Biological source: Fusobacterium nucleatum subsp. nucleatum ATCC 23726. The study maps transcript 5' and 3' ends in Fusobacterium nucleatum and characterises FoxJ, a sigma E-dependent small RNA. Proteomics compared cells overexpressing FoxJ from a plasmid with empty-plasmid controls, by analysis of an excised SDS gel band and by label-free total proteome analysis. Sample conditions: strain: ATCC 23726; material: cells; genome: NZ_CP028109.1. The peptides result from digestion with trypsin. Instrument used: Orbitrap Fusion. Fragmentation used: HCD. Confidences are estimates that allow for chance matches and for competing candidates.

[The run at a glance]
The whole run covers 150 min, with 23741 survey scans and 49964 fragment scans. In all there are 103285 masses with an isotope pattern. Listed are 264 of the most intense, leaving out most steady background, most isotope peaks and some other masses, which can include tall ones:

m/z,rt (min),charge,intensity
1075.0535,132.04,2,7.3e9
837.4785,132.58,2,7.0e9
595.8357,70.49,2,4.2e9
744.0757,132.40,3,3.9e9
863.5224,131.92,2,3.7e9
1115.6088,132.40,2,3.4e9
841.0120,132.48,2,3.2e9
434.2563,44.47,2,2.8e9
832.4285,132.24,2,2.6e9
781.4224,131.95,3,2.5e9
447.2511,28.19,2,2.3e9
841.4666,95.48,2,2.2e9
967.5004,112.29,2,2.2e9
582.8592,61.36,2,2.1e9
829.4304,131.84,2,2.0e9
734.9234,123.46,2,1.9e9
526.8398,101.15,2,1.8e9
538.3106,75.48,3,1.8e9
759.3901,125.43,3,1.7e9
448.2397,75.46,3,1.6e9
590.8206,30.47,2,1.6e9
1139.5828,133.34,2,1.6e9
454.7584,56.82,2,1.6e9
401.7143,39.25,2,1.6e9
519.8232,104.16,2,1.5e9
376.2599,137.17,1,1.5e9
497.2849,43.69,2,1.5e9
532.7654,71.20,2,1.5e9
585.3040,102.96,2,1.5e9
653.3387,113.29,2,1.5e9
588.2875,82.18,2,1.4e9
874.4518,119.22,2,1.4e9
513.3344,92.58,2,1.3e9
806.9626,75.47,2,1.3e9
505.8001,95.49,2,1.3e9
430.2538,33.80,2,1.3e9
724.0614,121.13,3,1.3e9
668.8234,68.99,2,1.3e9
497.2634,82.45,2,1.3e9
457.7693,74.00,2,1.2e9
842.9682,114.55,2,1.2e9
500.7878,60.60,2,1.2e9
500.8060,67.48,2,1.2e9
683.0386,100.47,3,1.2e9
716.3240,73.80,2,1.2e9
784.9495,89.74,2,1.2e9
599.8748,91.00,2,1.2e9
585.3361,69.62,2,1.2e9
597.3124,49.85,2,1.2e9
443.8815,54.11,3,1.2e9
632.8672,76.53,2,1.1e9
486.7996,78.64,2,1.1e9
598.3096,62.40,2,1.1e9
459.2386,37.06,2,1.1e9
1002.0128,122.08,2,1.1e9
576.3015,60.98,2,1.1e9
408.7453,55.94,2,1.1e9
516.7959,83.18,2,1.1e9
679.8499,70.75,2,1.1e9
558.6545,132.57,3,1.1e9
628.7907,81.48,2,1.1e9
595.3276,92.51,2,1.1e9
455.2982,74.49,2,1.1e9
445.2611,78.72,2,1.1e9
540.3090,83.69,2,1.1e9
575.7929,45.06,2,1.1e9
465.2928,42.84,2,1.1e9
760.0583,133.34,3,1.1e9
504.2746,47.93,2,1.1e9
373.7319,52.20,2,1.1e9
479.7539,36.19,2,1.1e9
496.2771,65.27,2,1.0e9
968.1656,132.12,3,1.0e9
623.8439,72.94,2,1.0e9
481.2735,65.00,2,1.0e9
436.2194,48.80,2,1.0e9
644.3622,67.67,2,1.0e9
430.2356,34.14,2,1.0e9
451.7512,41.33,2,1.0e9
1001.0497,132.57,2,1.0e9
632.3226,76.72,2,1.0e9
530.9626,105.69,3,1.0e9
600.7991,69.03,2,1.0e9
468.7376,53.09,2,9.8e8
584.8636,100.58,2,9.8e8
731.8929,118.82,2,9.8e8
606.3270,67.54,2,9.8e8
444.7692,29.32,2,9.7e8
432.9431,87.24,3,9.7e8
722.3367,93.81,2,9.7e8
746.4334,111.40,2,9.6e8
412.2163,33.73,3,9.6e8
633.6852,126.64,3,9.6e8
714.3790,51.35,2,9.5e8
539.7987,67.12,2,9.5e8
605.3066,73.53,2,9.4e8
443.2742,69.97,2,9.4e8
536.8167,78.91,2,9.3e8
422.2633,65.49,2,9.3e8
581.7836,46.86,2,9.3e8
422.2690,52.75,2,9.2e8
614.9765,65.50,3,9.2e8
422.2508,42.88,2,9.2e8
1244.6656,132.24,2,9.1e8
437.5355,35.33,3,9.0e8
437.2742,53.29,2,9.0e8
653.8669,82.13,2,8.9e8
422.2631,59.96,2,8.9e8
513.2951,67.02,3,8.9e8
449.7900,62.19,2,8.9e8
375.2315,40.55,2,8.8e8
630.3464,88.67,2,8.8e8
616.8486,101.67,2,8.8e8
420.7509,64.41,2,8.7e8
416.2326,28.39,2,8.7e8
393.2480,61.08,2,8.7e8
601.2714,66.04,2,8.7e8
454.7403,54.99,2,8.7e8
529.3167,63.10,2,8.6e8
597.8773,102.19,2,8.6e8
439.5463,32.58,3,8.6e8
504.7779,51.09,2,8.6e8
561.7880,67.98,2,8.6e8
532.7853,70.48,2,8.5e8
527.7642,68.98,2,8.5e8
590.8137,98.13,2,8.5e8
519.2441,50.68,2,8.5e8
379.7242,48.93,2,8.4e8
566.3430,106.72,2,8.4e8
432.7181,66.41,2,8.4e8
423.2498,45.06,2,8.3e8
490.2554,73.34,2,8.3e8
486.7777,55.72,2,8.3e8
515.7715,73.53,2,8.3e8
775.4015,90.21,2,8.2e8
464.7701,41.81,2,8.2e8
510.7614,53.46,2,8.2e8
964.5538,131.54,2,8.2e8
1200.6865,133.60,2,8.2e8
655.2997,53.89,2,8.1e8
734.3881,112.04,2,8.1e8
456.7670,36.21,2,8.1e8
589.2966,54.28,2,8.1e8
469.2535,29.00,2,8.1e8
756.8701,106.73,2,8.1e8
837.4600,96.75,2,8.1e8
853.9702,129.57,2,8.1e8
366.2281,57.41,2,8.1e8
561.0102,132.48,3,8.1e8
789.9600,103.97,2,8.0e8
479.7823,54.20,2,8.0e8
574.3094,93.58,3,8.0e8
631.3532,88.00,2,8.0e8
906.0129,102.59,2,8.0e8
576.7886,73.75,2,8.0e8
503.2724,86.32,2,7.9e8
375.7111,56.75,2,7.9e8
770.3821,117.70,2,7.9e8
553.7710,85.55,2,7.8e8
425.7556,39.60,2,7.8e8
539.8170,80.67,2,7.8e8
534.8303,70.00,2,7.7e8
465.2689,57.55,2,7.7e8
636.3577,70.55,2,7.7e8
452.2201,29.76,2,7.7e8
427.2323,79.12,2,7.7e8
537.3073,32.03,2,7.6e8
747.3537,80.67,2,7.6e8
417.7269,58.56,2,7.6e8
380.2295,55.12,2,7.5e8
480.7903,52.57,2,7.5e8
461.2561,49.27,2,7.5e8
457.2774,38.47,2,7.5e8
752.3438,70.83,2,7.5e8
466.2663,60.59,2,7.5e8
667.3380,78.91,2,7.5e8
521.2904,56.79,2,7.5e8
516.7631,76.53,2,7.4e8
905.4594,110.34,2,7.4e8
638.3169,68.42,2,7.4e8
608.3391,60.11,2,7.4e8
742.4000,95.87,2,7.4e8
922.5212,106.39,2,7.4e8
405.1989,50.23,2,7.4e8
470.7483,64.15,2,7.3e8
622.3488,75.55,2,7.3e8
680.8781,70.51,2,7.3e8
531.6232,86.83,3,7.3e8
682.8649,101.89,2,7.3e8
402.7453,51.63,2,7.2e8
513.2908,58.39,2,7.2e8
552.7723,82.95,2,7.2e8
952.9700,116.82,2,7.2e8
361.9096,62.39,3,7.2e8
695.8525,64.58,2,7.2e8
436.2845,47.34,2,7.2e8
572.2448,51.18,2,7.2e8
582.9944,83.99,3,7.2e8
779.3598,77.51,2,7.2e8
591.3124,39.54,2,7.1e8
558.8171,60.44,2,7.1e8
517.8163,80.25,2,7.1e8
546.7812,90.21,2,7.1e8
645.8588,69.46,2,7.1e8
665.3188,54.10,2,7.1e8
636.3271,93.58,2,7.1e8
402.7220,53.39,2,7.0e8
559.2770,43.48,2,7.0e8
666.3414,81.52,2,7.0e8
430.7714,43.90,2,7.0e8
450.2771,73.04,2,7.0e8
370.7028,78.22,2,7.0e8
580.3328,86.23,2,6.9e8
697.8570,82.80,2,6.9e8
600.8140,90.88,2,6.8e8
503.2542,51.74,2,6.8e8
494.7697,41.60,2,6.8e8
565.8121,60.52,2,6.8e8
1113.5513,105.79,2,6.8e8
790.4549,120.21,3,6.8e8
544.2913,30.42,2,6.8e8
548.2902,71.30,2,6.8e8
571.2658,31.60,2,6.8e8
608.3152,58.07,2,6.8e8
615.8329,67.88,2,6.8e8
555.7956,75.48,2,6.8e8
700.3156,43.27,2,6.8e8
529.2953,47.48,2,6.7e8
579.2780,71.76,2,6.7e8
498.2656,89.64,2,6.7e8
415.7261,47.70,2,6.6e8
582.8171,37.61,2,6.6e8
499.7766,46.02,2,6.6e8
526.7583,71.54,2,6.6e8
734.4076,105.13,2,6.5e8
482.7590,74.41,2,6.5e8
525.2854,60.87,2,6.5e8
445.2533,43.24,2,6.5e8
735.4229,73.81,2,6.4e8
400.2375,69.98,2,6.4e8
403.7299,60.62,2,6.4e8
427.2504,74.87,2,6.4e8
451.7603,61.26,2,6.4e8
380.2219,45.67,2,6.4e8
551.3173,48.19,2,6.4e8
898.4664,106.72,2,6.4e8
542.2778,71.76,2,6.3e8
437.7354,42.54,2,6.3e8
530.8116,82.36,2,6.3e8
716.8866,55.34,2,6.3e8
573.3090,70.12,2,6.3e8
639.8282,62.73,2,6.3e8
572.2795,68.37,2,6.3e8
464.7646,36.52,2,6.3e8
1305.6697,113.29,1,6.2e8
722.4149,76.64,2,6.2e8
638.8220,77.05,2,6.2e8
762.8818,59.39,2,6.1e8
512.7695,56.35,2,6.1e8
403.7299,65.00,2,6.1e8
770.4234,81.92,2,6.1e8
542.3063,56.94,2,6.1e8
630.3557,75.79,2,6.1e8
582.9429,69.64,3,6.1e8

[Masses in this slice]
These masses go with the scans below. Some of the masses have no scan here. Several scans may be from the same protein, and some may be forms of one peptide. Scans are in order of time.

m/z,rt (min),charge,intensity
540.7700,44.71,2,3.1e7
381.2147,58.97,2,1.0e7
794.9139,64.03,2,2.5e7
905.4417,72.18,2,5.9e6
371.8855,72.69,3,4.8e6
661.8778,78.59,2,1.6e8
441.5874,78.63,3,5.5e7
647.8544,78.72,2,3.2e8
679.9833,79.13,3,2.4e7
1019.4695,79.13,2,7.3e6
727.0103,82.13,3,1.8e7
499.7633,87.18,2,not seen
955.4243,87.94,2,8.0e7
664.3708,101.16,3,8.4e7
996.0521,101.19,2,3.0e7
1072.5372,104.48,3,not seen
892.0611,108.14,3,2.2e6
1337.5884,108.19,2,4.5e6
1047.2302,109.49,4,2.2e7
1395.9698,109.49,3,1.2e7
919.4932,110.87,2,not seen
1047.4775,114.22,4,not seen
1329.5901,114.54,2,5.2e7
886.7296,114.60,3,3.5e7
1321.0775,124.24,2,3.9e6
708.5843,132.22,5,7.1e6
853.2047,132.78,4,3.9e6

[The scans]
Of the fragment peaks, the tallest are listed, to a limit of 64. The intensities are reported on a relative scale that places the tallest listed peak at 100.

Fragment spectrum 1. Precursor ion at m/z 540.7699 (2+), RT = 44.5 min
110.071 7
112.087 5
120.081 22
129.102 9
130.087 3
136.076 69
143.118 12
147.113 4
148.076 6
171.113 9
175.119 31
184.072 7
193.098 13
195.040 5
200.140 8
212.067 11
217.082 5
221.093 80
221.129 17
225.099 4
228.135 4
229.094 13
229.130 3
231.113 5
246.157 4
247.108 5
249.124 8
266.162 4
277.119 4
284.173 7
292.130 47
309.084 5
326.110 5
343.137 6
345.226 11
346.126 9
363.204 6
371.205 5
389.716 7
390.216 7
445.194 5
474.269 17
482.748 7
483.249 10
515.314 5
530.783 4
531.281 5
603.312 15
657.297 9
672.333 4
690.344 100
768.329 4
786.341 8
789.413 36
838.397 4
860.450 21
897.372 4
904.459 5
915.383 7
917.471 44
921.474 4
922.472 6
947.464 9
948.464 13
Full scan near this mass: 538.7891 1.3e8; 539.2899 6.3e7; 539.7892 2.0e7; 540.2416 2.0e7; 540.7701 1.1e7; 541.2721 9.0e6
Proposed peptide: YGAVSEEVAR (99%)
Source protein: CinA-like protein (FN1929, Q8RHR9)
Assignments: 112.087 imm(R-NH3), 136.076 imm(Y), 143.118 AV-CO internal, 171.113 AV internal, 175.119 y1, 193.098 a2, 217.082 SE internal, 221.093 b2, 228.135 GAV internal, 229.130 y2-NH3, 246.157 y2, 292.130 b3, 345.226 y3, 346.126 SEE internal, 445.194 VSEE internal, 474.269 y4, 603.312 y5, 672.333 y6-H2O, 690.344 y6, 789.413 y7, 860.450 y8, 917.471 y9

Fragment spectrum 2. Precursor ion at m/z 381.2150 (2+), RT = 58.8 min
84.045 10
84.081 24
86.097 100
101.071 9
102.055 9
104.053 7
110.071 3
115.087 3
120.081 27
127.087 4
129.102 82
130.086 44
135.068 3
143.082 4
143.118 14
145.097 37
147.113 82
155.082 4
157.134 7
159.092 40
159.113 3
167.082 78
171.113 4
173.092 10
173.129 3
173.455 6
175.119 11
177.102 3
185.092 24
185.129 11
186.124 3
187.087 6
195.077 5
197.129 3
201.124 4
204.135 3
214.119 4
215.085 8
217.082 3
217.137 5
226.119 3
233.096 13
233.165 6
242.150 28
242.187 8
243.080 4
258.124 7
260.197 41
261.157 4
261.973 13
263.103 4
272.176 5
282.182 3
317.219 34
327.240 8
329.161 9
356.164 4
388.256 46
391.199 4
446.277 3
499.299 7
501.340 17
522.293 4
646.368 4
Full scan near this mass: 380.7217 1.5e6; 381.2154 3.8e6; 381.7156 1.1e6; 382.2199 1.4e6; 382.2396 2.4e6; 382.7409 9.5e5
Proposed peptide: EMLAGLK (99%)
Source protein: CinA-like protein (FN1929, Q8RHR9)
Assignments: 84.045 imm(E-H2O), 84.081 imm(K-NH3), 86.097 imm(L/I), 102.055 a1, 104.053 imm(M), 129.102 y1-H2O, 130.086 y1-NH3, 143.118 GL-CO internal, 147.113 y1, 157.134 LA-CO internal, 171.113 GL internal, 185.129 LA internal, 233.096 a2, 242.150 LAG internal, 242.187 y2-H2O, 243.080 b2-H2O, 260.197 y2, 317.219 y3, 356.164 b3-H2O, 388.256 y4, 501.340 y5

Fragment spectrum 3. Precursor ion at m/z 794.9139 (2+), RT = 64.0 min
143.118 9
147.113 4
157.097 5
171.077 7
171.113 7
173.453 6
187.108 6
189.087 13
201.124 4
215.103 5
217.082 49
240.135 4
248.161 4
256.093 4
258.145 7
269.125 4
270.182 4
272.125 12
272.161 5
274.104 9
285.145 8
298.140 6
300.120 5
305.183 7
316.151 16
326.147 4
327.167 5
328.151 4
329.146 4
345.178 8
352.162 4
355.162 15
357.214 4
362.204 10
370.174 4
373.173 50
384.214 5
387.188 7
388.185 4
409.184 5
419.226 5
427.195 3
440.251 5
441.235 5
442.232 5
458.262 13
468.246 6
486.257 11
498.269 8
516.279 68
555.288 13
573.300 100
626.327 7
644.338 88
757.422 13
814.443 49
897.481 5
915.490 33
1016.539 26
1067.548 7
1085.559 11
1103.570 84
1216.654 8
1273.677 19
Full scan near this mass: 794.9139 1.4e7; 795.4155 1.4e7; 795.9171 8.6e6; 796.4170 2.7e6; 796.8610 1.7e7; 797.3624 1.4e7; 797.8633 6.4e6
Proposed peptide: TDVGISTTGIAGPGGGTK (99%)
Source protein: a variant or close relative of CinA-like protein (FN1929, Q8RHR9)
Assignments: 143.118 GI-CO internal, 147.113 y1, 157.097 VG internal, 171.113 GI internal, 187.108 DV-CO internal, 189.087 a2, 201.124 IS internal, 215.103 DV internal, 217.082 b2, 240.135 GIS-H2O internal, 248.161 y2, 258.145 GIS internal, 269.125 GPGG internal, 270.182 VGI internal, 272.125 DVG internal, 272.161 TGI internal, 298.140 b3-H2O, 305.183 y3, 316.151 b3, 345.178 y4-NH3, 355.162 b4-H2O, 357.214 VGIS internal, 362.204 y4, 370.174 PGGGT internal, 373.173 b4, 419.226 y5, 458.262 a5, 468.246 b5-H2O, 486.257 b5, 498.269 y6-H2O, 516.279 y6, 573.300 y7, 626.327 y8-H2O, 644.338 y8, 757.422 y9, 814.443 y10, 897.481 y11-H2O, 915.490 y11, 1085.559 y13-H2O, 1103.570 y13, 1216.654 y14, 1273.677 y15

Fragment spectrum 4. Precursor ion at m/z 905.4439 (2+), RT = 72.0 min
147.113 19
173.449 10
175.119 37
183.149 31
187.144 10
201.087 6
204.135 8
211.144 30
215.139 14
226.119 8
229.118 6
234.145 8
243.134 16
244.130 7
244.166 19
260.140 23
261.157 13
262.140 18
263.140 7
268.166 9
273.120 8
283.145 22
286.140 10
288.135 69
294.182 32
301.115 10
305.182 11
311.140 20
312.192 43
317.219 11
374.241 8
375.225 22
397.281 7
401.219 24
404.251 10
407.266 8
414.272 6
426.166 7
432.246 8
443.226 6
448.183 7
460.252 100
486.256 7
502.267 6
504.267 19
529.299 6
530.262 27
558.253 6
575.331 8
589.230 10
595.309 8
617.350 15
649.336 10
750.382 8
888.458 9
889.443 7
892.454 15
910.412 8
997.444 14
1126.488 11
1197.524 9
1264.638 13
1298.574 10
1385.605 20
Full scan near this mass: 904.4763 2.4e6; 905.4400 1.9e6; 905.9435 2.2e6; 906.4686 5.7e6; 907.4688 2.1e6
Proposed peptide: PLTISTAESC(+57.02)TGGMVASK (99%)
Source protein: CinA-like protein (FN1929, Q8RHR9)
Assignments: 147.113 y1, 183.149 a2, 211.144 b2, 234.145 y2, 294.182 b3-H2O, 305.182 y3, 312.192 b3, 404.251 y4, 407.266 b4-H2O, 649.336 y7, 750.382 y8, 910.412 y9, 997.444 y10, 1126.488 y11, 1197.524 y12, 1298.574 y13, 1385.605 y14

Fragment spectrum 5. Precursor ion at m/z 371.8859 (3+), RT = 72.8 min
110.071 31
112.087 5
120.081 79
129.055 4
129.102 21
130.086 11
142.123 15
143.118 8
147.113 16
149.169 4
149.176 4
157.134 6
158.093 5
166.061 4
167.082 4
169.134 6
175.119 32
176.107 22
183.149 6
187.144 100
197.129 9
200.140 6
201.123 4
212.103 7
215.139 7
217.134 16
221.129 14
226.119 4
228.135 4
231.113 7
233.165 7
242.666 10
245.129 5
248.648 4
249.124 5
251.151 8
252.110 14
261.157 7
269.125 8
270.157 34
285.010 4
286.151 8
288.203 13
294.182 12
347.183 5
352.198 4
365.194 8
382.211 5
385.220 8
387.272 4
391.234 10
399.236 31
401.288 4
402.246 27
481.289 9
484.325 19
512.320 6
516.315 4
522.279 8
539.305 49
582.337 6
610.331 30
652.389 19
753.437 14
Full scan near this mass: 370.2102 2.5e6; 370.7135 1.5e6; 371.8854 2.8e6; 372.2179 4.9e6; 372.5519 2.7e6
Proposed peptide: LERIPNPFK (99%)
Source protein: Glutaconate CoA-transferase subunit A (gctA, D5RC25)
Assignments: 112.087 imm(R-NH3), 120.081 imm(F), 129.102 y1-H2O, 130.086 y1-NH3, 147.113 y1, 215.139 a2, 294.182 y2, 382.211 b3-NH3, 391.234 y3, 399.236 b3, 481.289 RIPN internal, 484.325 a4, 512.320 b4
Looks chimeric with: TIFTIHNLR, 3+, precursor 372.22. Ions: 175.119 y1, 288.203 y2, 402.246 y3, 539.305 y4, 652.389 y5, 753.437 y6

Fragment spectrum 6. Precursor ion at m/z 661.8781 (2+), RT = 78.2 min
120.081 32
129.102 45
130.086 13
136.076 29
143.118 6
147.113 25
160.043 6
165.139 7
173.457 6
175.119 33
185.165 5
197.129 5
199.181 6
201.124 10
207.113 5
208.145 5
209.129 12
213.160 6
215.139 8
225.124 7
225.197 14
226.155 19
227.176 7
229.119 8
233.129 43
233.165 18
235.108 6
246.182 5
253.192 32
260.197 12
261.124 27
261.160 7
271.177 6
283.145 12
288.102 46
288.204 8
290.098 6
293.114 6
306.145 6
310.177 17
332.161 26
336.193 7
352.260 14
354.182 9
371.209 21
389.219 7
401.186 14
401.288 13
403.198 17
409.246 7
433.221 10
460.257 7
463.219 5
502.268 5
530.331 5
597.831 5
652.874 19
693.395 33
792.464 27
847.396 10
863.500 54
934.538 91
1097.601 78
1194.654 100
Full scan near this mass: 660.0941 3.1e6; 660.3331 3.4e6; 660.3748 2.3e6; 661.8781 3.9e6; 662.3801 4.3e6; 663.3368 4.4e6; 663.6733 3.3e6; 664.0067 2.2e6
Proposed peptide: KPYAAVYEIIR (99%)
Source protein: Glutaconate CoA-transferase subunit A (gctA, D5RC25)
Assignments: 136.076 imm(Y), 175.119 y1, 199.181 II-CO internal, 207.113 YA-CO internal, 208.145 b2-H2O, 209.129 b2-NH3, 226.155 b2, 227.176 II internal, 233.129 PY-CO internal, 235.108 YA internal, 261.124 PY internal, 271.177 y2-NH3, 288.204 y2, 293.114 YE internal, 306.145 YAA internal, 332.161 PYA internal, 371.209 b3-H2O, 389.219 b3, 401.288 y3, 403.198 PYAA internal, 460.257 b4, 463.219 AVYE internal, 502.268 PYAAV internal, 530.331 y4, 597.831 y10++, 652.874 precursor-H2O++, 693.395 y5, 792.464 y6, 863.500 y7, 934.538 y8, 1097.601 y9, 1194.654 y10

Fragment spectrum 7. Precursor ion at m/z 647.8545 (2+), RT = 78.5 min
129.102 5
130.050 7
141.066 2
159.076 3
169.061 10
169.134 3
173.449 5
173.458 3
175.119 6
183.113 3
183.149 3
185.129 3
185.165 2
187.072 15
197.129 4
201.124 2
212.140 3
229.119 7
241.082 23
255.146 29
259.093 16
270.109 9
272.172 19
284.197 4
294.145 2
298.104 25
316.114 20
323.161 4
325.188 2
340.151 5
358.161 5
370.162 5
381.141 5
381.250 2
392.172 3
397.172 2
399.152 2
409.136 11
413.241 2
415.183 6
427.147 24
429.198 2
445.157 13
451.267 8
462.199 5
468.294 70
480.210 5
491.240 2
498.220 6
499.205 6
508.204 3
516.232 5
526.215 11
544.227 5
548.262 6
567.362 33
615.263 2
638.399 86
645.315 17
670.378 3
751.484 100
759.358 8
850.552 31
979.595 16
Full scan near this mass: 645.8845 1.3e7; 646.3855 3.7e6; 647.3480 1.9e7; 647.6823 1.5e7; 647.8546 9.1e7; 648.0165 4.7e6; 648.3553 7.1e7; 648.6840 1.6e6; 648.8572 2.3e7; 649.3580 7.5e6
Proposed peptide: EGEEVIAVPVPR (99%)
Source protein: Glutaconate CoA-transferase subunit A (gctA, D5RC25)
Assignments: 159.076 a2, 169.061 b2-H2O, 169.134 VP-CO internal, 175.119 y1, 185.129 IA internal, 187.072 b2, 197.129 VP internal, 201.124 EV-CO internal, 229.119 EV internal, 241.082 EE-H2O internal, 255.146 y2-NH3, 259.093 EE internal, 272.172 y2, 284.197 VIA internal, 298.104 b3-H2O, 316.114 b3, 340.151 EEV-H2O internal, 358.161 EEV internal, 381.250 IAVP internal, 413.241 EVIA internal, 415.183 GEEV internal, 427.147 b4-H2O, 445.157 b4, 451.267 y4-NH3, 468.294 y4, 516.232 a5, 526.215 b5-H2O, 544.227 b5, 567.362 y5, 638.399 y6, 751.484 y7, 850.552 y8, 979.595 y9
Looks chimeric with: IKLEGEITSPINPGVGC(+57.02)R, 3+, precursor 647.35. Ions: 392.172 y3, 491.240 y4, 548.262 y5, 645.315 y6, 670.378 b6, 759.358 y7

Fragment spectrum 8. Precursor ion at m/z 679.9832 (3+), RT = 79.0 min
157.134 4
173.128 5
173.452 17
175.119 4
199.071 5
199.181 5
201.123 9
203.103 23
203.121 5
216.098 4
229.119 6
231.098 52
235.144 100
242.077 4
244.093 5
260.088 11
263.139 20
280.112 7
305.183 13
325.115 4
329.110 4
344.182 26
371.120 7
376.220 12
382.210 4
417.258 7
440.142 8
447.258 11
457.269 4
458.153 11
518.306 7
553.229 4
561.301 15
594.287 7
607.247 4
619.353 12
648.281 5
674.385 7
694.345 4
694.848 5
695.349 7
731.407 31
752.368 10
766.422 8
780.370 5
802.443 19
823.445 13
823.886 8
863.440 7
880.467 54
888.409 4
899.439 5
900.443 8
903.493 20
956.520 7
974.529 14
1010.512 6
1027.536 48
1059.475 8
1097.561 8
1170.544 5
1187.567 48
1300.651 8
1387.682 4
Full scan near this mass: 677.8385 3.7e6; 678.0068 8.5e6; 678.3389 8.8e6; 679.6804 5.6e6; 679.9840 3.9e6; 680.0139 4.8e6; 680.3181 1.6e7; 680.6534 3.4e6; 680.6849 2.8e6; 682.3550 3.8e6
Proposed peptide: YVESGDSLC(+57.02)FGGFTTNRK (99%)
Source protein: Glutaconate CoA-transferase subunit A (gctA, D5RC25)
Assignments: 173.128 SL-CO internal, 201.123 SL internal, 203.103 TT internal, 216.098 TN internal, 229.119 VE internal, 235.144 a2, 242.077 SGD-H2O internal, 260.088 SGD internal, 263.139 b2, 417.258 y3, 518.306 y4, 594.287 y10++, 619.353 y5, 694.345 y12++, 694.848 y12++ M+1, 695.349 y12++ M+2, 766.422 y6, 780.370 y14++, 823.445 y7, 823.886 y15++, 863.440 y8-NH3, 880.467 y8, 888.409 y16++, 1010.512 y9-NH3, 1027.536 y9, 1170.544 y10-NH3, 1187.567 y10, 1300.651 y11, 1387.682 y12

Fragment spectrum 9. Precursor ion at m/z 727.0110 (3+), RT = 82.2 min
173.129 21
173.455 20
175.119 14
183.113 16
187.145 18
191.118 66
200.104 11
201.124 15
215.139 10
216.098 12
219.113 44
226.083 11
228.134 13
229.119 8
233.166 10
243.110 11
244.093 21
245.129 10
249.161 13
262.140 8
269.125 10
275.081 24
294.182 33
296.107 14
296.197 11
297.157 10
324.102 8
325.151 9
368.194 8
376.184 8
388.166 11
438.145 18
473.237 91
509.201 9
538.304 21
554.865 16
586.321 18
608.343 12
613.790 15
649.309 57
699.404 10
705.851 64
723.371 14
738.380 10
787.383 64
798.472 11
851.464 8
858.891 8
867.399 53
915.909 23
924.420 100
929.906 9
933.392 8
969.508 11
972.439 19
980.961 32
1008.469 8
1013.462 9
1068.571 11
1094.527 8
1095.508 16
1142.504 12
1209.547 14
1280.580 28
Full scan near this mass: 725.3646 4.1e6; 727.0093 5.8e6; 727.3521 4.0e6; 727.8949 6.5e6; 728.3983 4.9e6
Proposed peptide: AFINC(+57.02)YIANSGYTNVC(+57.02)RR (90%)
Source protein: Glutaconate CoA-transferase subunit A (gctA, D5RC25)
Assignments: 175.119 y1, 191.118 a2, 216.098 TN internal, 219.113 b2, 228.134 IN internal, 275.081 NC(+57.02) internal, 296.107 C(+57.02)Y-CO internal, 324.102 C(+57.02)Y internal, 388.166 INC(+57.02) internal, 438.145 NC(+57.02)Y internal, 613.790 y10++, 649.309 y11++, 705.851 y12++, 787.383 y13++, 858.891 y14-NH3++, 867.399 y14++, 915.909 y15-NH3++, 924.420 y15++, 980.961 y16++, 1008.469 y8-NH3, 1094.527 y9-H2O, 1095.508 y9-NH3, 1209.547 y10-NH3, 1280.580 y11-NH3
Looks chimeric with: QNVDSLVIIPNDK, 2+, precursor 727.90. Ions: 243.110 b2, 262.140 y2, 376.184 y3, 473.237 y4, 586.321 y5, 699.404 y6, 798.472 y7

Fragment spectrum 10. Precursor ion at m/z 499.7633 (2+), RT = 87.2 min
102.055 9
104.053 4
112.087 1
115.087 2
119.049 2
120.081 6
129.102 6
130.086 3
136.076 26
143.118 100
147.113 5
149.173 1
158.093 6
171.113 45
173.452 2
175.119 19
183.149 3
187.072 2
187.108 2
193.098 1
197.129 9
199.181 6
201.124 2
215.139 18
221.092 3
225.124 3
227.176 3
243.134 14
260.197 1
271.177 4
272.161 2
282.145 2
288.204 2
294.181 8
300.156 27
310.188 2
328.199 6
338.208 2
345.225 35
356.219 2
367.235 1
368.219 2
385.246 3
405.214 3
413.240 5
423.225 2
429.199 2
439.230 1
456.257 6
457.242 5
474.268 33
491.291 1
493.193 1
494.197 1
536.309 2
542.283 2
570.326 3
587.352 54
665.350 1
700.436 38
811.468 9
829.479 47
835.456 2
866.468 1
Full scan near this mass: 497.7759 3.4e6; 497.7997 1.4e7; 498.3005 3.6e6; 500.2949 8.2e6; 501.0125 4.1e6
Proposed peptide: YGIEIEFK (90%)
Source protein: CinA-like protein (FN1929, Q8RHR9)
Assignments: 102.055 imm(E), 120.081 imm(F), 129.102 y1-H2O, 130.086 y1-NH3, 136.076 imm(Y), 147.113 y1, 193.098 a2, 221.092 b2, 294.181 y2, 405.214 y3-H2O, 423.225 y3, 536.309 y4, 665.350 y5, 835.456 y7

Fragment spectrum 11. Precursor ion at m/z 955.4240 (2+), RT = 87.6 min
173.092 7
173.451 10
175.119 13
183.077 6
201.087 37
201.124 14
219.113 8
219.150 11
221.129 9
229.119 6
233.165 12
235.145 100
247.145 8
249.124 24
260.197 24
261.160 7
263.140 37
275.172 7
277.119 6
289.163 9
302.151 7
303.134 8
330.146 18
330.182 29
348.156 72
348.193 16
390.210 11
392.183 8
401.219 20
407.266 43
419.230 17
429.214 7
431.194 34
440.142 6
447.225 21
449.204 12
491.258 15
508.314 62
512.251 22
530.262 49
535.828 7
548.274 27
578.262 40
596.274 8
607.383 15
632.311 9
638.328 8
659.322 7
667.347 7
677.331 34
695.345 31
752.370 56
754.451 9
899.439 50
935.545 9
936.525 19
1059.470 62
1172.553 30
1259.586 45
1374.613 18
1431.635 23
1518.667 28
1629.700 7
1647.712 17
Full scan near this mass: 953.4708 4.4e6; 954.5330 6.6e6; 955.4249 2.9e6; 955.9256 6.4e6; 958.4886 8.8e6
Compared with scan 8, the neutral mass is about 128.09 Da lighter. Recurring here: that scan's b2. Shifted by that mass: that scan's y3 to 289.163 (y2 here), y4 to 390.210 (y3 here), y5 to 491.258 (y4 here), y6 to 638.328 (y5 here), y7 to 695.345 (y6 here).
Proposed peptide: YVESGDSLC(+57.02)FGGFTTNR (99%)
Source protein: Glutaconate CoA-transferase subunit A (gctA, D5RC25)
Assignments: 175.119 y1, 201.124 SL internal, 221.129 FT-CO internal, 229.119 VE internal, 235.145 a2, 249.124 FT internal, 263.140 b2, 289.163 y2, 390.210 y3, 392.183 b3, 491.258 y4, 578.262 y10-NH3++, 638.328 y5, 677.331 y6-H2O, 695.345 y6, 752.370 y7, 899.439 y8, 1059.470 y9, 1172.553 y10, 1259.586 y11, 1374.613 y12, 1431.635 y13, 1518.667 y14, 1629.700 y15-H2O, 1647.712 y15

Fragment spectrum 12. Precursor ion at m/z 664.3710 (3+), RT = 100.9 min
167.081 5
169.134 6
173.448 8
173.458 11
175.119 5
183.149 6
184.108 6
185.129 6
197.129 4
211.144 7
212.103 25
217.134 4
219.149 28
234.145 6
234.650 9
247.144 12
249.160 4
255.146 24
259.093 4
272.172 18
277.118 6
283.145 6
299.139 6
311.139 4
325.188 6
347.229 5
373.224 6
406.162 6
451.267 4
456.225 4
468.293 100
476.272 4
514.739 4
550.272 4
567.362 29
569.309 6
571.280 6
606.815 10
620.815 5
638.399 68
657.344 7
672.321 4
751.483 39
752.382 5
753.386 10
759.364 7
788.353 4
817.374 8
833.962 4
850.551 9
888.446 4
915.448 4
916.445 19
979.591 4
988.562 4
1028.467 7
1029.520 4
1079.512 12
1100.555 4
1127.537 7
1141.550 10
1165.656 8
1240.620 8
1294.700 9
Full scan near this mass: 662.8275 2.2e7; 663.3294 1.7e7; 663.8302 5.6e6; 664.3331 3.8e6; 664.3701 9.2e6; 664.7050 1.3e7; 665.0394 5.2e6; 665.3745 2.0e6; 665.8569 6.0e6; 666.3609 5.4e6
Against scan 7, the neutral mass is about 696.40 Da heavier. Recurring here: scan 7's y1, y2, y4, y5, y6, y7, y8 and y9. Shifted by that mass: that scan's b4 to 1141.550 (b10 here), b5 to 1240.620 (b11 here).
Proposed peptide: IPNPFKEGEEVIAVPVPR (99%)
Source protein: Glutaconate CoA-transferase subunit A (gctA, D5RC25)
Assignments: 169.134 VP-CO internal, 175.119 y1, 183.149 a2, 184.108 PN-CO internal, 185.129 IA internal, 197.129 VP internal, 211.144 b2, 212.103 PN internal, 234.650 y4++, 255.146 y2-NH3, 259.093 EE internal, 272.172 y2, 325.188 b3, 373.224 PFK internal, 451.267 y4-NH3, 456.225 PNPF internal, 468.293 y4, 567.362 y5, 569.309 b5, 571.280 b10++, 620.815 b11++, 638.399 y6, 751.483 y7, 833.962 y15++, 850.551 y8, 979.591 y9, 1141.550 b10, 1165.656 y11, 1240.620 b11, 1294.700 y12
Looks chimeric with: VFYYFEELSK, 2+, precursor 662.83. Ions: 234.145 y2, 247.144 b2, 347.229 y3, 476.272 y4, 752.382 y6, 915.448 y7

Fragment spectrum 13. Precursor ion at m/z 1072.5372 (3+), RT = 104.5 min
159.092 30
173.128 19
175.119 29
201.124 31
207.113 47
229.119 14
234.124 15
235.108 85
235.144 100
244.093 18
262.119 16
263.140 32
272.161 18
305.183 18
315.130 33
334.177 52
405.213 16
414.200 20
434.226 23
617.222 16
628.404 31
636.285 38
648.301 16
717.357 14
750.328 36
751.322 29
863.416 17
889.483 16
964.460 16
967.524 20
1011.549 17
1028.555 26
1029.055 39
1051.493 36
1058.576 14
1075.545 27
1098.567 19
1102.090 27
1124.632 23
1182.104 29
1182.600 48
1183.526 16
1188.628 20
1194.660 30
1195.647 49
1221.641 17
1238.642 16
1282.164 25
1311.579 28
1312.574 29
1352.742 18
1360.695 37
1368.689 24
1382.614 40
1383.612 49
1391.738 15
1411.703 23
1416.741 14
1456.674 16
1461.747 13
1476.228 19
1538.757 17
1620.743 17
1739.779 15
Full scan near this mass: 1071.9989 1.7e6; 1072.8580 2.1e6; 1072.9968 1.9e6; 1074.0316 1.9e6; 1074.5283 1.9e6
Proposed peptide: YVESGDSLC(+57.02)FGGFTTNRKPYAAVYEIIR at M+2 (90%)
Source protein: Glutaconate CoA-transferase subunit A (gctA, D5RC25)
Assignments: 175.119 y1, 235.144 a2, 262.119 FGG internal, 263.140 b2, 334.177 AVY internal, 405.213 YAAV internal, 889.483 y15-NH3++, 1028.555 y18++, 1029.055 y18++ M+1, 1102.090 y19++, 1182.104 y20++, 1182.600 y20++ M+1, 1194.660 y10, 1238.642 y21++, 1282.164 y22++, 1411.703 y25++, 1476.228 y26++

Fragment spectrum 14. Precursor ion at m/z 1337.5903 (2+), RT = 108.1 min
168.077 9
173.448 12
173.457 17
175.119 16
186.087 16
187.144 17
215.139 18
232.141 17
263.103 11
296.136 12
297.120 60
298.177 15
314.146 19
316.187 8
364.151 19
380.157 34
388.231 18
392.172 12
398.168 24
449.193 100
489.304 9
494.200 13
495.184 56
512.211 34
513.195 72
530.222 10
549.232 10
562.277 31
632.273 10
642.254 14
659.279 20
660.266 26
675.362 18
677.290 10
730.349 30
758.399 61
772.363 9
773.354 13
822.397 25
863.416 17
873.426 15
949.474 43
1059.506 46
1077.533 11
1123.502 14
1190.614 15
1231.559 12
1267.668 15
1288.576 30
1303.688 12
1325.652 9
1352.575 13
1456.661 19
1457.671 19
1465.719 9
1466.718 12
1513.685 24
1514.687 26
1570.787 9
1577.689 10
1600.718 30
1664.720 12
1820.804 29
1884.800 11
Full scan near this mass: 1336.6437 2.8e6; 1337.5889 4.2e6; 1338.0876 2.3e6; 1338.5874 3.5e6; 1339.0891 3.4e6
Proposed peptide: QGQTDFIGYSGPAGGDWDM(+15.99)LIGC(+57.02)GR (99%)
Source protein: Glutaconate CoA-transferase subunit A (gctA, D5RC25)
Assignments: 168.077 b2-H2O, 175.119 y1, 186.087 b2, 232.141 y2, 263.103 DF internal, 296.136 b3-H2O, 297.120 b3-NH3, 314.146 b3, 364.151 TDF internal, 392.172 y3, 398.168 b4-NH3, 449.193 y4, 512.211 b5-H2O, 513.195 b5-NH3, 530.222 b5, 562.277 y5, 659.279 b6-H2O, 660.266 b6-NH3, 675.362 y6, 677.290 b6, 758.399 y7-CH4SO, 772.363 b7-H2O, 773.354 b7-NH3, 822.397 y7, 873.426 y8-CH4SO, 1059.506 y9-CH4SO, 1123.502 y9, 1231.559 y11-CH4SO, 1288.576 y12-CH4SO, 1352.575 y12, 1456.661 y14-CH4SO, 1457.671 y14-CH4SO M+1, 1513.685 y15-CH4SO, 1514.687 y15-CH4SO M+1, 1577.689 y15, 1600.718 y16-CH4SO, 1664.720 y16, 1820.804 y18-CH4SO, 1884.800 y18

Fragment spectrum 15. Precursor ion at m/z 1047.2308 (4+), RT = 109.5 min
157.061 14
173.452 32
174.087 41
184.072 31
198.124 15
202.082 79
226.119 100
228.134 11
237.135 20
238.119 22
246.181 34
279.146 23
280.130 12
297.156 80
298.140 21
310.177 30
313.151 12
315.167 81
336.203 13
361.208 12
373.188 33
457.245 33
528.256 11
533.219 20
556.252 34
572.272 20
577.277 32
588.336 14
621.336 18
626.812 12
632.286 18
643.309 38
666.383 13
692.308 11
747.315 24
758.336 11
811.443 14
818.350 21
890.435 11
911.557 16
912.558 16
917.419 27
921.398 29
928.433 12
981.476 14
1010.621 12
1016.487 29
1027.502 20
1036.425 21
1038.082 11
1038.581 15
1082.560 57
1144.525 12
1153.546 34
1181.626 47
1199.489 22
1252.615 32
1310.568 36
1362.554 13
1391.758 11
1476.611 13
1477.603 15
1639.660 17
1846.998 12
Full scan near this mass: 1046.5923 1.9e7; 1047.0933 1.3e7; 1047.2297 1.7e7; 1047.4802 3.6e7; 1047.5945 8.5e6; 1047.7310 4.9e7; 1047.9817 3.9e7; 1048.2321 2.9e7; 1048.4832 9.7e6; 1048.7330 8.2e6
Proposed peptide: NSIPQFC(+57.02)VDAVVHVPYGTHPSQLYNYYDYDADFYK (90%)
Source protein: Glutaconate CoA-transferase subunit A (gctA, D5RC25)
Assignments: 174.087 a2, 184.072 b2-H2O, 198.124 PQ-CO internal, 202.082 b2, 226.119 PQ internal, 237.135 VH internal, 297.156 b3-H2O, 298.140 b3-NH3, 310.177 y2, 313.151 y5-H2O++, 315.167 b3, 336.203 VVH internal, 373.188 PQF internal, 457.245 y3, 533.219 PQFC(+57.02) internal, 556.252 PYGTH internal, 572.272 y4, 632.286 PQFC(+57.02)V internal, 643.309 y5, 747.315 PQFC(+57.02)VD internal, 758.336 y6, 921.398 y7, 928.433 b8-H2O, 1036.425 y8, 1153.546 b21++, 1199.489 y9, 1310.568 y21++, 1362.554 y10, 1639.660 y12
Looks chimeric with: NIANRIEGVDVPLLNLDVK, 2+, precursor 1046.59. Ions: 228.134 b2, 246.181 y2, 361.208 y3, 588.336 y5, 811.443 b7, 911.557 y8, 1010.621 y9, 1082.560 b10, 1181.626 b11, 1391.758 b13, 1846.998 b17

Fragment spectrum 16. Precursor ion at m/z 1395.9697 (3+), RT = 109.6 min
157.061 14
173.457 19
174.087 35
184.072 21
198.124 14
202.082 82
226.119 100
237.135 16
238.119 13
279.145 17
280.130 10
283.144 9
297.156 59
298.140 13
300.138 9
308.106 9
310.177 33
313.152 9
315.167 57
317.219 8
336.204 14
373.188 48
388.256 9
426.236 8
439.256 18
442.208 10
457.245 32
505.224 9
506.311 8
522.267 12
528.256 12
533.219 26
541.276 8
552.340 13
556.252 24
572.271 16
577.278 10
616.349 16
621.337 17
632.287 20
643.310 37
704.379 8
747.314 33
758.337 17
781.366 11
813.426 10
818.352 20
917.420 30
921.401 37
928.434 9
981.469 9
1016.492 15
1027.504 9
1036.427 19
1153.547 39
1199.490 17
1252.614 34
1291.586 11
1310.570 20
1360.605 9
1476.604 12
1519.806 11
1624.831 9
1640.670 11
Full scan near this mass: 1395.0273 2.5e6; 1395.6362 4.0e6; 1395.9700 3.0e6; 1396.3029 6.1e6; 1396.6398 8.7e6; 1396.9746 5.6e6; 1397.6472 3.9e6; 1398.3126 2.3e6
Same neutral mass as scan 15, at another charge and at about the same time. Recurring here: scan 15's y3, y4, y5, y6, y7, y8, y9 and y21++.
Proposed peptide: NSIPQFC(+57.02)VDAVVHVPYGTHPSQLYNYYDYDADFYK (90%)
Source protein: Glutaconate CoA-transferase subunit A (gctA, D5RC25)
Assignments: 174.087 a2, 184.072 b2-H2O, 198.124 PQ-CO internal, 202.082 b2, 226.119 PQ internal, 237.135 VH internal, 297.156 b3-H2O, 298.140 b3-NH3, 308.106 FC(+57.02) internal, 310.177 y2, 313.152 y5-H2O++, 315.167 b3, 336.204 VVH internal, 373.188 PQF internal, 426.236 SIPQ internal, 457.245 y3, 522.267 b5-H2O, 533.219 PQFC(+57.02) internal, 556.252 PYGTH internal, 572.271 y4, 632.287 PQFC(+57.02)V internal, 643.310 y5, 747.314 PQFC(+57.02)VD internal, 758.337 y6, 921.401 y7, 928.434 b8-H2O, 1036.427 y8, 1153.547 b21++, 1199.490 y9, 1310.570 y21++, 1476.604 y11

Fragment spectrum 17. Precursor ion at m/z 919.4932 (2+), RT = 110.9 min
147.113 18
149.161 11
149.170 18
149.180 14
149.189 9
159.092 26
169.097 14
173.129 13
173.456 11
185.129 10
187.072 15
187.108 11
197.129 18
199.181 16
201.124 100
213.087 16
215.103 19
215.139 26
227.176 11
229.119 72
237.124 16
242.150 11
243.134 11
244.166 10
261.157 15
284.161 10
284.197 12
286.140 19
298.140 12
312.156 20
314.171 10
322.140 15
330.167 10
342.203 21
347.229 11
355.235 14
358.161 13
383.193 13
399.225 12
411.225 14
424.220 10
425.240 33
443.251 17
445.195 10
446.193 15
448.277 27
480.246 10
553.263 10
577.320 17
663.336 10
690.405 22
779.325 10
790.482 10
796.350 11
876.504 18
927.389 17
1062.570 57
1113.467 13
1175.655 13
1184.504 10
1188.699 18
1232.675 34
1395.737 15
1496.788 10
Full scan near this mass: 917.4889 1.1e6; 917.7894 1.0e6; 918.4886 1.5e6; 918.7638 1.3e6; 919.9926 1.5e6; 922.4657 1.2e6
Proposed peptide: DIITYGIGESVLETTVK (99%)
Source protein: CinA-like protein (FN1929, Q8RHR9)
Assignments: 147.113 y1, 169.097 SV-H2O internal, 187.072 GE internal, 187.108 SV internal, 197.129 IT-H2O internal, 199.181 II-CO internal, 201.124 a2, 215.139 IT internal, 227.176 II internal, 229.119 b2, 243.134 LE internal, 322.140 TYG internal, 342.203 b3, 347.229 y3, 425.240 b4-H2O, 443.251 b4, 448.277 y4, 577.320 y5, 663.336 b6, 690.405 y6, 876.504 y8, 1062.570 y10, 1175.655 y11, 1232.675 y12, 1395.737 y13, 1496.788 y14

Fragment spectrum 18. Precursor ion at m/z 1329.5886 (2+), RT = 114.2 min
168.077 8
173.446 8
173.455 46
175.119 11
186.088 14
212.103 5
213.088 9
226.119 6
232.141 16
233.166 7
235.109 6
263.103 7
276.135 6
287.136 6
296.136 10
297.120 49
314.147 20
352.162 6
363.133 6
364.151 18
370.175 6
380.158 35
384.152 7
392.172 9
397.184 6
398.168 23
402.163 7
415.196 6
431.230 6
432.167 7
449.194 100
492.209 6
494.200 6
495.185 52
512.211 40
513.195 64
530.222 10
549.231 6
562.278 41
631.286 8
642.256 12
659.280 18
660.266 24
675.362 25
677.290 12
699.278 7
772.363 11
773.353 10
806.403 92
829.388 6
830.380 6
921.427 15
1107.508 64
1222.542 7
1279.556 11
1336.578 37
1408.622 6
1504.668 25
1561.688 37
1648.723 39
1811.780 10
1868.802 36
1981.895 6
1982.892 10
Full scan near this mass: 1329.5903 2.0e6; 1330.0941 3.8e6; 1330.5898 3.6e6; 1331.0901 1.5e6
Against scan 14, this peptide measures about 16.00 Da lighter. Shared peaks include that scan's b5, b6, y1, y2, y3, y4, y5 and y6. Shifted by that mass: that scan's y7 to 806.403, y9 to 1107.508, y12 to 1336.578, y15 to 1561.688, y16 to 1648.723.
Proposed peptide: QGQTDFIGYSGPAGGDWDMLIGC(+57.02)GR (99%)
Source protein: Glutaconate CoA-transferase subunit A (gctA, D5RC25)
Assignments: 168.077 b2-H2O, 175.119 y1, 186.088 b2, 226.119 GPA internal, 232.141 y2, 235.109 DF-CO internal, 263.103 DF internal, 287.136 GQT internal, 296.136 b3-H2O, 297.120 b3-NH3, 314.147 b3, 364.151 TDF internal, 392.172 y3, 397.184 b4-H2O, 398.168 b4-NH3, 402.163 GQTD internal, 415.196 b4, 432.167 y4-NH3, 449.194 y4, 492.209 QTDF internal, 512.211 b5-H2O, 513.195 b5-NH3, 530.222 b5, 562.278 y5, 659.280 b6-H2O, 660.266 b6-NH3, 675.362 y6, 677.290 b6, 772.363 b7-H2O, 773.353 b7-NH3, 806.403 y7, 829.388 b8-H2O, 921.427 y8, 1107.508 y9, 1222.542 y10, 1279.556 y11, 1336.578 y12, 1504.668 y14, 1561.688 y15, 1648.723 y16, 1811.780 y17, 1868.802 y18, 1981.895 y19, 1982.892 y19 M+1

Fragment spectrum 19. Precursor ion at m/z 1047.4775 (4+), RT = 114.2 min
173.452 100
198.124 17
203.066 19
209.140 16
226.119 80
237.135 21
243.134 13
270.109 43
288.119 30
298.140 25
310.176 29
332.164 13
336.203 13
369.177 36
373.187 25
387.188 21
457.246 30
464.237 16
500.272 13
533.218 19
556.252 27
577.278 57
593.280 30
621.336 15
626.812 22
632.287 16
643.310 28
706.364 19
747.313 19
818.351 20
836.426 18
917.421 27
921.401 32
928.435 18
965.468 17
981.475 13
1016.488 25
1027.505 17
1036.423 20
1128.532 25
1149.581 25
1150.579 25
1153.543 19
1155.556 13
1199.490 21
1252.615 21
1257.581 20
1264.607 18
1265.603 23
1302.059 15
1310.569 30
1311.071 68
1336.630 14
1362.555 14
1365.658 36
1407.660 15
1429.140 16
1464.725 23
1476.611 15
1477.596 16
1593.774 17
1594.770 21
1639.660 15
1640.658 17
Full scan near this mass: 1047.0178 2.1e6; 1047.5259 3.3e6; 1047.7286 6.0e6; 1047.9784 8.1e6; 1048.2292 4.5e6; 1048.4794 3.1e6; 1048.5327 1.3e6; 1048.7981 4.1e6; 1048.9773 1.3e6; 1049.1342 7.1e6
Compared with scan 15, this peptide measures about 0.99 Da heavier. Recurring here: scan 15's y3, y5, y7, y8, y9, y10, y12 and y21++. Shifted by that mass: that scan's b2 to 203.066.
Proposed peptide: N(+0.98)SIPQFC(+57.02)VDAVVHVPYGTHPSQLYNYYDYDADFYK (80%)
Source protein: Glutaconate CoA-transferase subunit A (gctA, D5RC25), if the peptide is right
Assignments: 203.066 b2, 298.140 b3-H2O, 310.176 y2, 336.203 VVH internal, 373.187 PQF internal, 457.246 y3, 533.218 PQFC(+57.02) internal, 556.252 PYGTH internal, 632.287 PQFC(+57.02)V internal, 643.310 y5, 747.313 PQFC(+57.02)VD internal, 921.401 y7, 1036.423 y8, 1199.490 y9, 1265.603 b23-H2O++, 1302.059 y21-NH3++, 1310.569 y21++, 1311.071 y21++ M+1, 1362.555 y10, 1639.660 y12, 1640.658 y12 M+1

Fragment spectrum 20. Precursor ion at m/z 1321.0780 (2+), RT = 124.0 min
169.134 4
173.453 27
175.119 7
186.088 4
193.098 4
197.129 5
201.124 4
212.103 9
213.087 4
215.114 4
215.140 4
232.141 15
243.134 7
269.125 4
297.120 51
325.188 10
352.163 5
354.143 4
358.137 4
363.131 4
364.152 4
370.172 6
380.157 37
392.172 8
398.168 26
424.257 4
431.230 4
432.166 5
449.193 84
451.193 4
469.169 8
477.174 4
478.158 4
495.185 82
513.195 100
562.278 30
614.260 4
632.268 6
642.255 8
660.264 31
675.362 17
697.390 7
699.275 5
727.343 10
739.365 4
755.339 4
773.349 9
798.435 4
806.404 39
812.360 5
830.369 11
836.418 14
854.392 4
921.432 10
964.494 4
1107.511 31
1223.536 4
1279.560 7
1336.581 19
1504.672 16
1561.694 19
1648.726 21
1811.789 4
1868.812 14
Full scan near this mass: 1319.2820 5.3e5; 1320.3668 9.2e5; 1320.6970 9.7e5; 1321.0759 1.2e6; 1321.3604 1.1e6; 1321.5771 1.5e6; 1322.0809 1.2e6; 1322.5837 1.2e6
Relative to scan 18, this peptide measures about 17.02 Da lighter. Shared peaks include that scan's y9, y11, y12, y14, y15, y16, y17 and y18. Shifted by that mass: scan 18's b3 to 297.120, b4 to 398.168, b5 to 513.195, b6 to 660.264.
Proposed peptide: (-17.03)-QGQTDFIGYSGPAGGDWDMLIGC(+57.02)GR (99%)
Source protein: Glutaconate CoA-transferase subunit A (gctA, D5RC25)
Assignments: 175.119 y1, 186.088 GQ internal, 215.114 y2-NH3, 232.141 y2, 269.125 a3, 297.120 b3, 364.152 TDF internal, 370.172 a4, 380.157 b4-H2O, 392.172 y3, 398.168 b4, 432.166 y4-NH3, 449.193 y4, 495.185 b5-H2O, 513.195 b5, 562.278 y5, 632.268 a6, 642.255 b6-H2O, 660.264 b6, 675.362 y6, 755.339 b7-H2O, 773.349 b7, 806.404 y7, 812.360 b8-H2O, 830.369 b8, 921.432 y8, 1107.511 y9, 1279.560 y11, 1336.581 y12, 1504.672 y14, 1561.694 y15, 1648.726 y16, 1811.789 y17, 1868.812 y18

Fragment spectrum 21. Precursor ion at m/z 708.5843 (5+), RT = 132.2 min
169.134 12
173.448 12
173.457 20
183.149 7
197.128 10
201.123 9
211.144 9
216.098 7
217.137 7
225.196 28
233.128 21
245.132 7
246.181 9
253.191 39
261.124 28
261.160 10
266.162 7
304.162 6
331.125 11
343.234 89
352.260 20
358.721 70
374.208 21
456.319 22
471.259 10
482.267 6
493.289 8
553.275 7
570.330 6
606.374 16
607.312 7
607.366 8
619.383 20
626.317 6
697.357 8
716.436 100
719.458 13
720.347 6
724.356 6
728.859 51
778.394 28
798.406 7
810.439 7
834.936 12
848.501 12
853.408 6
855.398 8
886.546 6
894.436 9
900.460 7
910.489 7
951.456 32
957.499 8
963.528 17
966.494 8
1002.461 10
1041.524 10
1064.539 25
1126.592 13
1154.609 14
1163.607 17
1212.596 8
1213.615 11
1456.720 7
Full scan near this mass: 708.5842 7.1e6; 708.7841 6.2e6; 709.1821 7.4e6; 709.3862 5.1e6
Proposed peptide: KHNLLLEDYSQDVIMLMLHASSLGLPYLPVK at M+1 (99%)
Source protein: Glutaconate CoA-transferase subunit A (gctA, D5RC25)
Assignments: 169.134 PV-CO internal, 183.149 LP-CO internal, 197.128 PV internal, 201.123 SL internal, 211.144 LP internal, 216.098 SQ internal, 217.137 IM-CO internal, 233.128 PY-CO internal, 245.132 IM internal, 246.181 y2, 261.124 PY internal, 266.162 b2, 331.125 SQD internal, 343.234 y3, 358.721 y6++, 374.208 LPY internal, 456.319 y4, 471.259 PYLP internal, 482.267 b8++, 493.289 b4, 570.330 PYLPV internal, 606.374 b5, 607.312 b10++, 619.383 y5, 716.436 y6, 719.458 b6, 720.347 b12-NH3++, 728.859 b12++, 778.394 b13++, 834.936 b14++, 848.501 b7, 886.546 y8, 900.460 b15++, 963.528 b8, 1126.592 b9, 1213.615 b10, 1456.720 b12

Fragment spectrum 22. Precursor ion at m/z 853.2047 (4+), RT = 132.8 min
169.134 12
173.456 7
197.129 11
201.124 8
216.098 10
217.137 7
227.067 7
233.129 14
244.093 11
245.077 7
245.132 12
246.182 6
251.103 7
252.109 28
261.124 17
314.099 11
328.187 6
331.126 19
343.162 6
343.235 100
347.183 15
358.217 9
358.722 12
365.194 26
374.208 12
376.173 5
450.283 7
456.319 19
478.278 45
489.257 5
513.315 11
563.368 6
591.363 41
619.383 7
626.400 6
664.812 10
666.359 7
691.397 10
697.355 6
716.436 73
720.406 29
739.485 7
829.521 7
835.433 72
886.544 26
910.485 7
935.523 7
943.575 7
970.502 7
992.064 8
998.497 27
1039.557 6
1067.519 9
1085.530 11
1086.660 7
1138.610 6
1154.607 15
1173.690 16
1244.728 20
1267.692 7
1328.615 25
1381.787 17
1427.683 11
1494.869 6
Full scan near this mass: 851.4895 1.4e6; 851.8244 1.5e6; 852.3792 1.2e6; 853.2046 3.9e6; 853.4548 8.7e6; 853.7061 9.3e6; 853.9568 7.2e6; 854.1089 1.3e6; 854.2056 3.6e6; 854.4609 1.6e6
Proposed peptide: HNLLLEDYSQDVIMLMLHASSLGLPYLPVK (99%)
Source protein: Glutaconate CoA-transferase subunit A (gctA, D5RC25)
Assignments: 169.134 PV-CO internal, 197.129 PV internal, 201.124 SL internal, 216.098 SQ internal, 217.137 IM-CO internal, 227.067 ED-H2O internal, 233.129 PY-CO internal, 244.093 QD internal, 245.077 ED internal, 245.132 IM internal, 246.182 y2, 251.103 YS internal, 252.109 b2, 261.124 PY internal, 328.187 DVI internal, 331.126 SQD internal, 343.162 QDV internal, 343.235 y3, 347.183 b3-H2O, 358.217 IML internal, 358.722 y6++, 365.194 b3, 374.208 LPY internal, 376.173 MLM internal, 450.283 a4, 456.319 y4, 478.278 b4, 489.257 IMLM internal, 563.368 a5, 591.363 b5, 619.383 y5, 664.812 b11++, 691.397 y13++, 716.436 y6, 720.406 b6, 829.521 y7, 835.433 b7, 886.544 y8, 935.523 y17++, 970.502 a8, 992.064 y18++, 998.497 b8, 1067.519 b9-H2O, 1085.530 b9, 1086.660 y10, 1173.690 y11, 1244.728 y12, 1328.615 b11, 1381.787 y13, 1427.683 b12, 1494.869 y14
Looks chimeric with: AGEADLVIAGGTESMSGAGFILPGAIR, 3+, precursor 854.11. Ions: 513.315 y5, 626.400 y6, 739.485 y7, 943.575 y9

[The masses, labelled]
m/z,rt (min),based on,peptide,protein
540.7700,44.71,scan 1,YGAVSEEVAR,FN1929
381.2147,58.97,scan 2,EMLAGLK,FN1929
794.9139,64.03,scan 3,TDVGISTTGIAGPGGGTK,a variant or close relative of FN1929
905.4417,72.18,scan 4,PLTISTAESC(+57.02)TGGMVASK,FN1929
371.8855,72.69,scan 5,LERIPNPFK,gctA
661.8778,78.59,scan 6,KPYAAVYEIIR,gctA
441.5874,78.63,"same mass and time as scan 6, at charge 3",KPYAAVYEIIR,gctA
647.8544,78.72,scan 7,EGEEVIAVPVPR,gctA
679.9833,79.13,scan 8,YVESGDSLC(+57.02)FGGFTTNRK,gctA
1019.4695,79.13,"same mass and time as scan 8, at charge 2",YVESGDSLC(+57.02)FGGFTTNRK,gctA
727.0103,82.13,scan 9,AFINC(+57.02)YIANSGYTNVC(+57.02)RR,gctA
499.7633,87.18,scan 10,YGIEIEFK,FN1929
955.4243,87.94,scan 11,YVESGDSLC(+57.02)FGGFTTNR,gctA
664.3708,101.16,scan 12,IPNPFKEGEEVIAVPVPR,gctA
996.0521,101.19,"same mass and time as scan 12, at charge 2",IPNPFKEGEEVIAVPVPR,gctA
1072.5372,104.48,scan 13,YVESGDSLC(+57.02)FGGFTTNRKPYAAVYEIIR at M+2,gctA
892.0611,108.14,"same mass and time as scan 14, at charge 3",QGQTDFIGYSGPAGGDWDM(+15.99)LIGC(+57.02)GR,gctA
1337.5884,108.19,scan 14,QGQTDFIGYSGPAGGDWDM(+15.99)LIGC(+57.02)GR,gctA
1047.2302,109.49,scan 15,NSIPQFC(+57.02)VDAVVHVPYGTHPSQLYNYYDYDADFYK,gctA
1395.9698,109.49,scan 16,NSIPQFC(+57.02)VDAVVHVPYGTHPSQLYNYYDYDADFYK,gctA
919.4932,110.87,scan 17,DIITYGIGESVLETTVK,FN1929
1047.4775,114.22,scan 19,N(+0.98)SIPQFC(+57.02)VDAVVHVPYGTHPSQLYNYYDYDADFYK (uncertain),"gctA, if the peptide is right"
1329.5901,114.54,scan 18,QGQTDFIGYSGPAGGDWDMLIGC(+57.02)GR,gctA
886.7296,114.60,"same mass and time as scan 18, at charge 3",QGQTDFIGYSGPAGGDWDMLIGC(+57.02)GR,gctA
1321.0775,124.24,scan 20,(-17.03)-QGQTDFIGYSGPAGGDWDMLIGC(+57.02)GR,gctA
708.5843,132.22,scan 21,KHNLLLEDYSQDVIMLMLHASSLGLPYLPVK at M+1,gctA
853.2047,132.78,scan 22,HNLLLEDYSQDVIMLMLHASSLGLPYLPVK,gctA

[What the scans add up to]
- Scans 1, 2, 3, 4, 10 and 17: 6 peptides of CinA-like protein (FN1929, Q8RHR9) or of its close relatives.
- Scans 5, 6, 7, 8, 9, 11, 12, 13, 14, 15, 16, 18, 20, 21 and 22: 12 peptides of Glutaconate CoA-transferase subunit A (gctA, D5RC25). These scans cover residues 14-66, 69-86, 94-124, 153-173 and 229-263 of its 321 residues. Scan 19 may belong here too.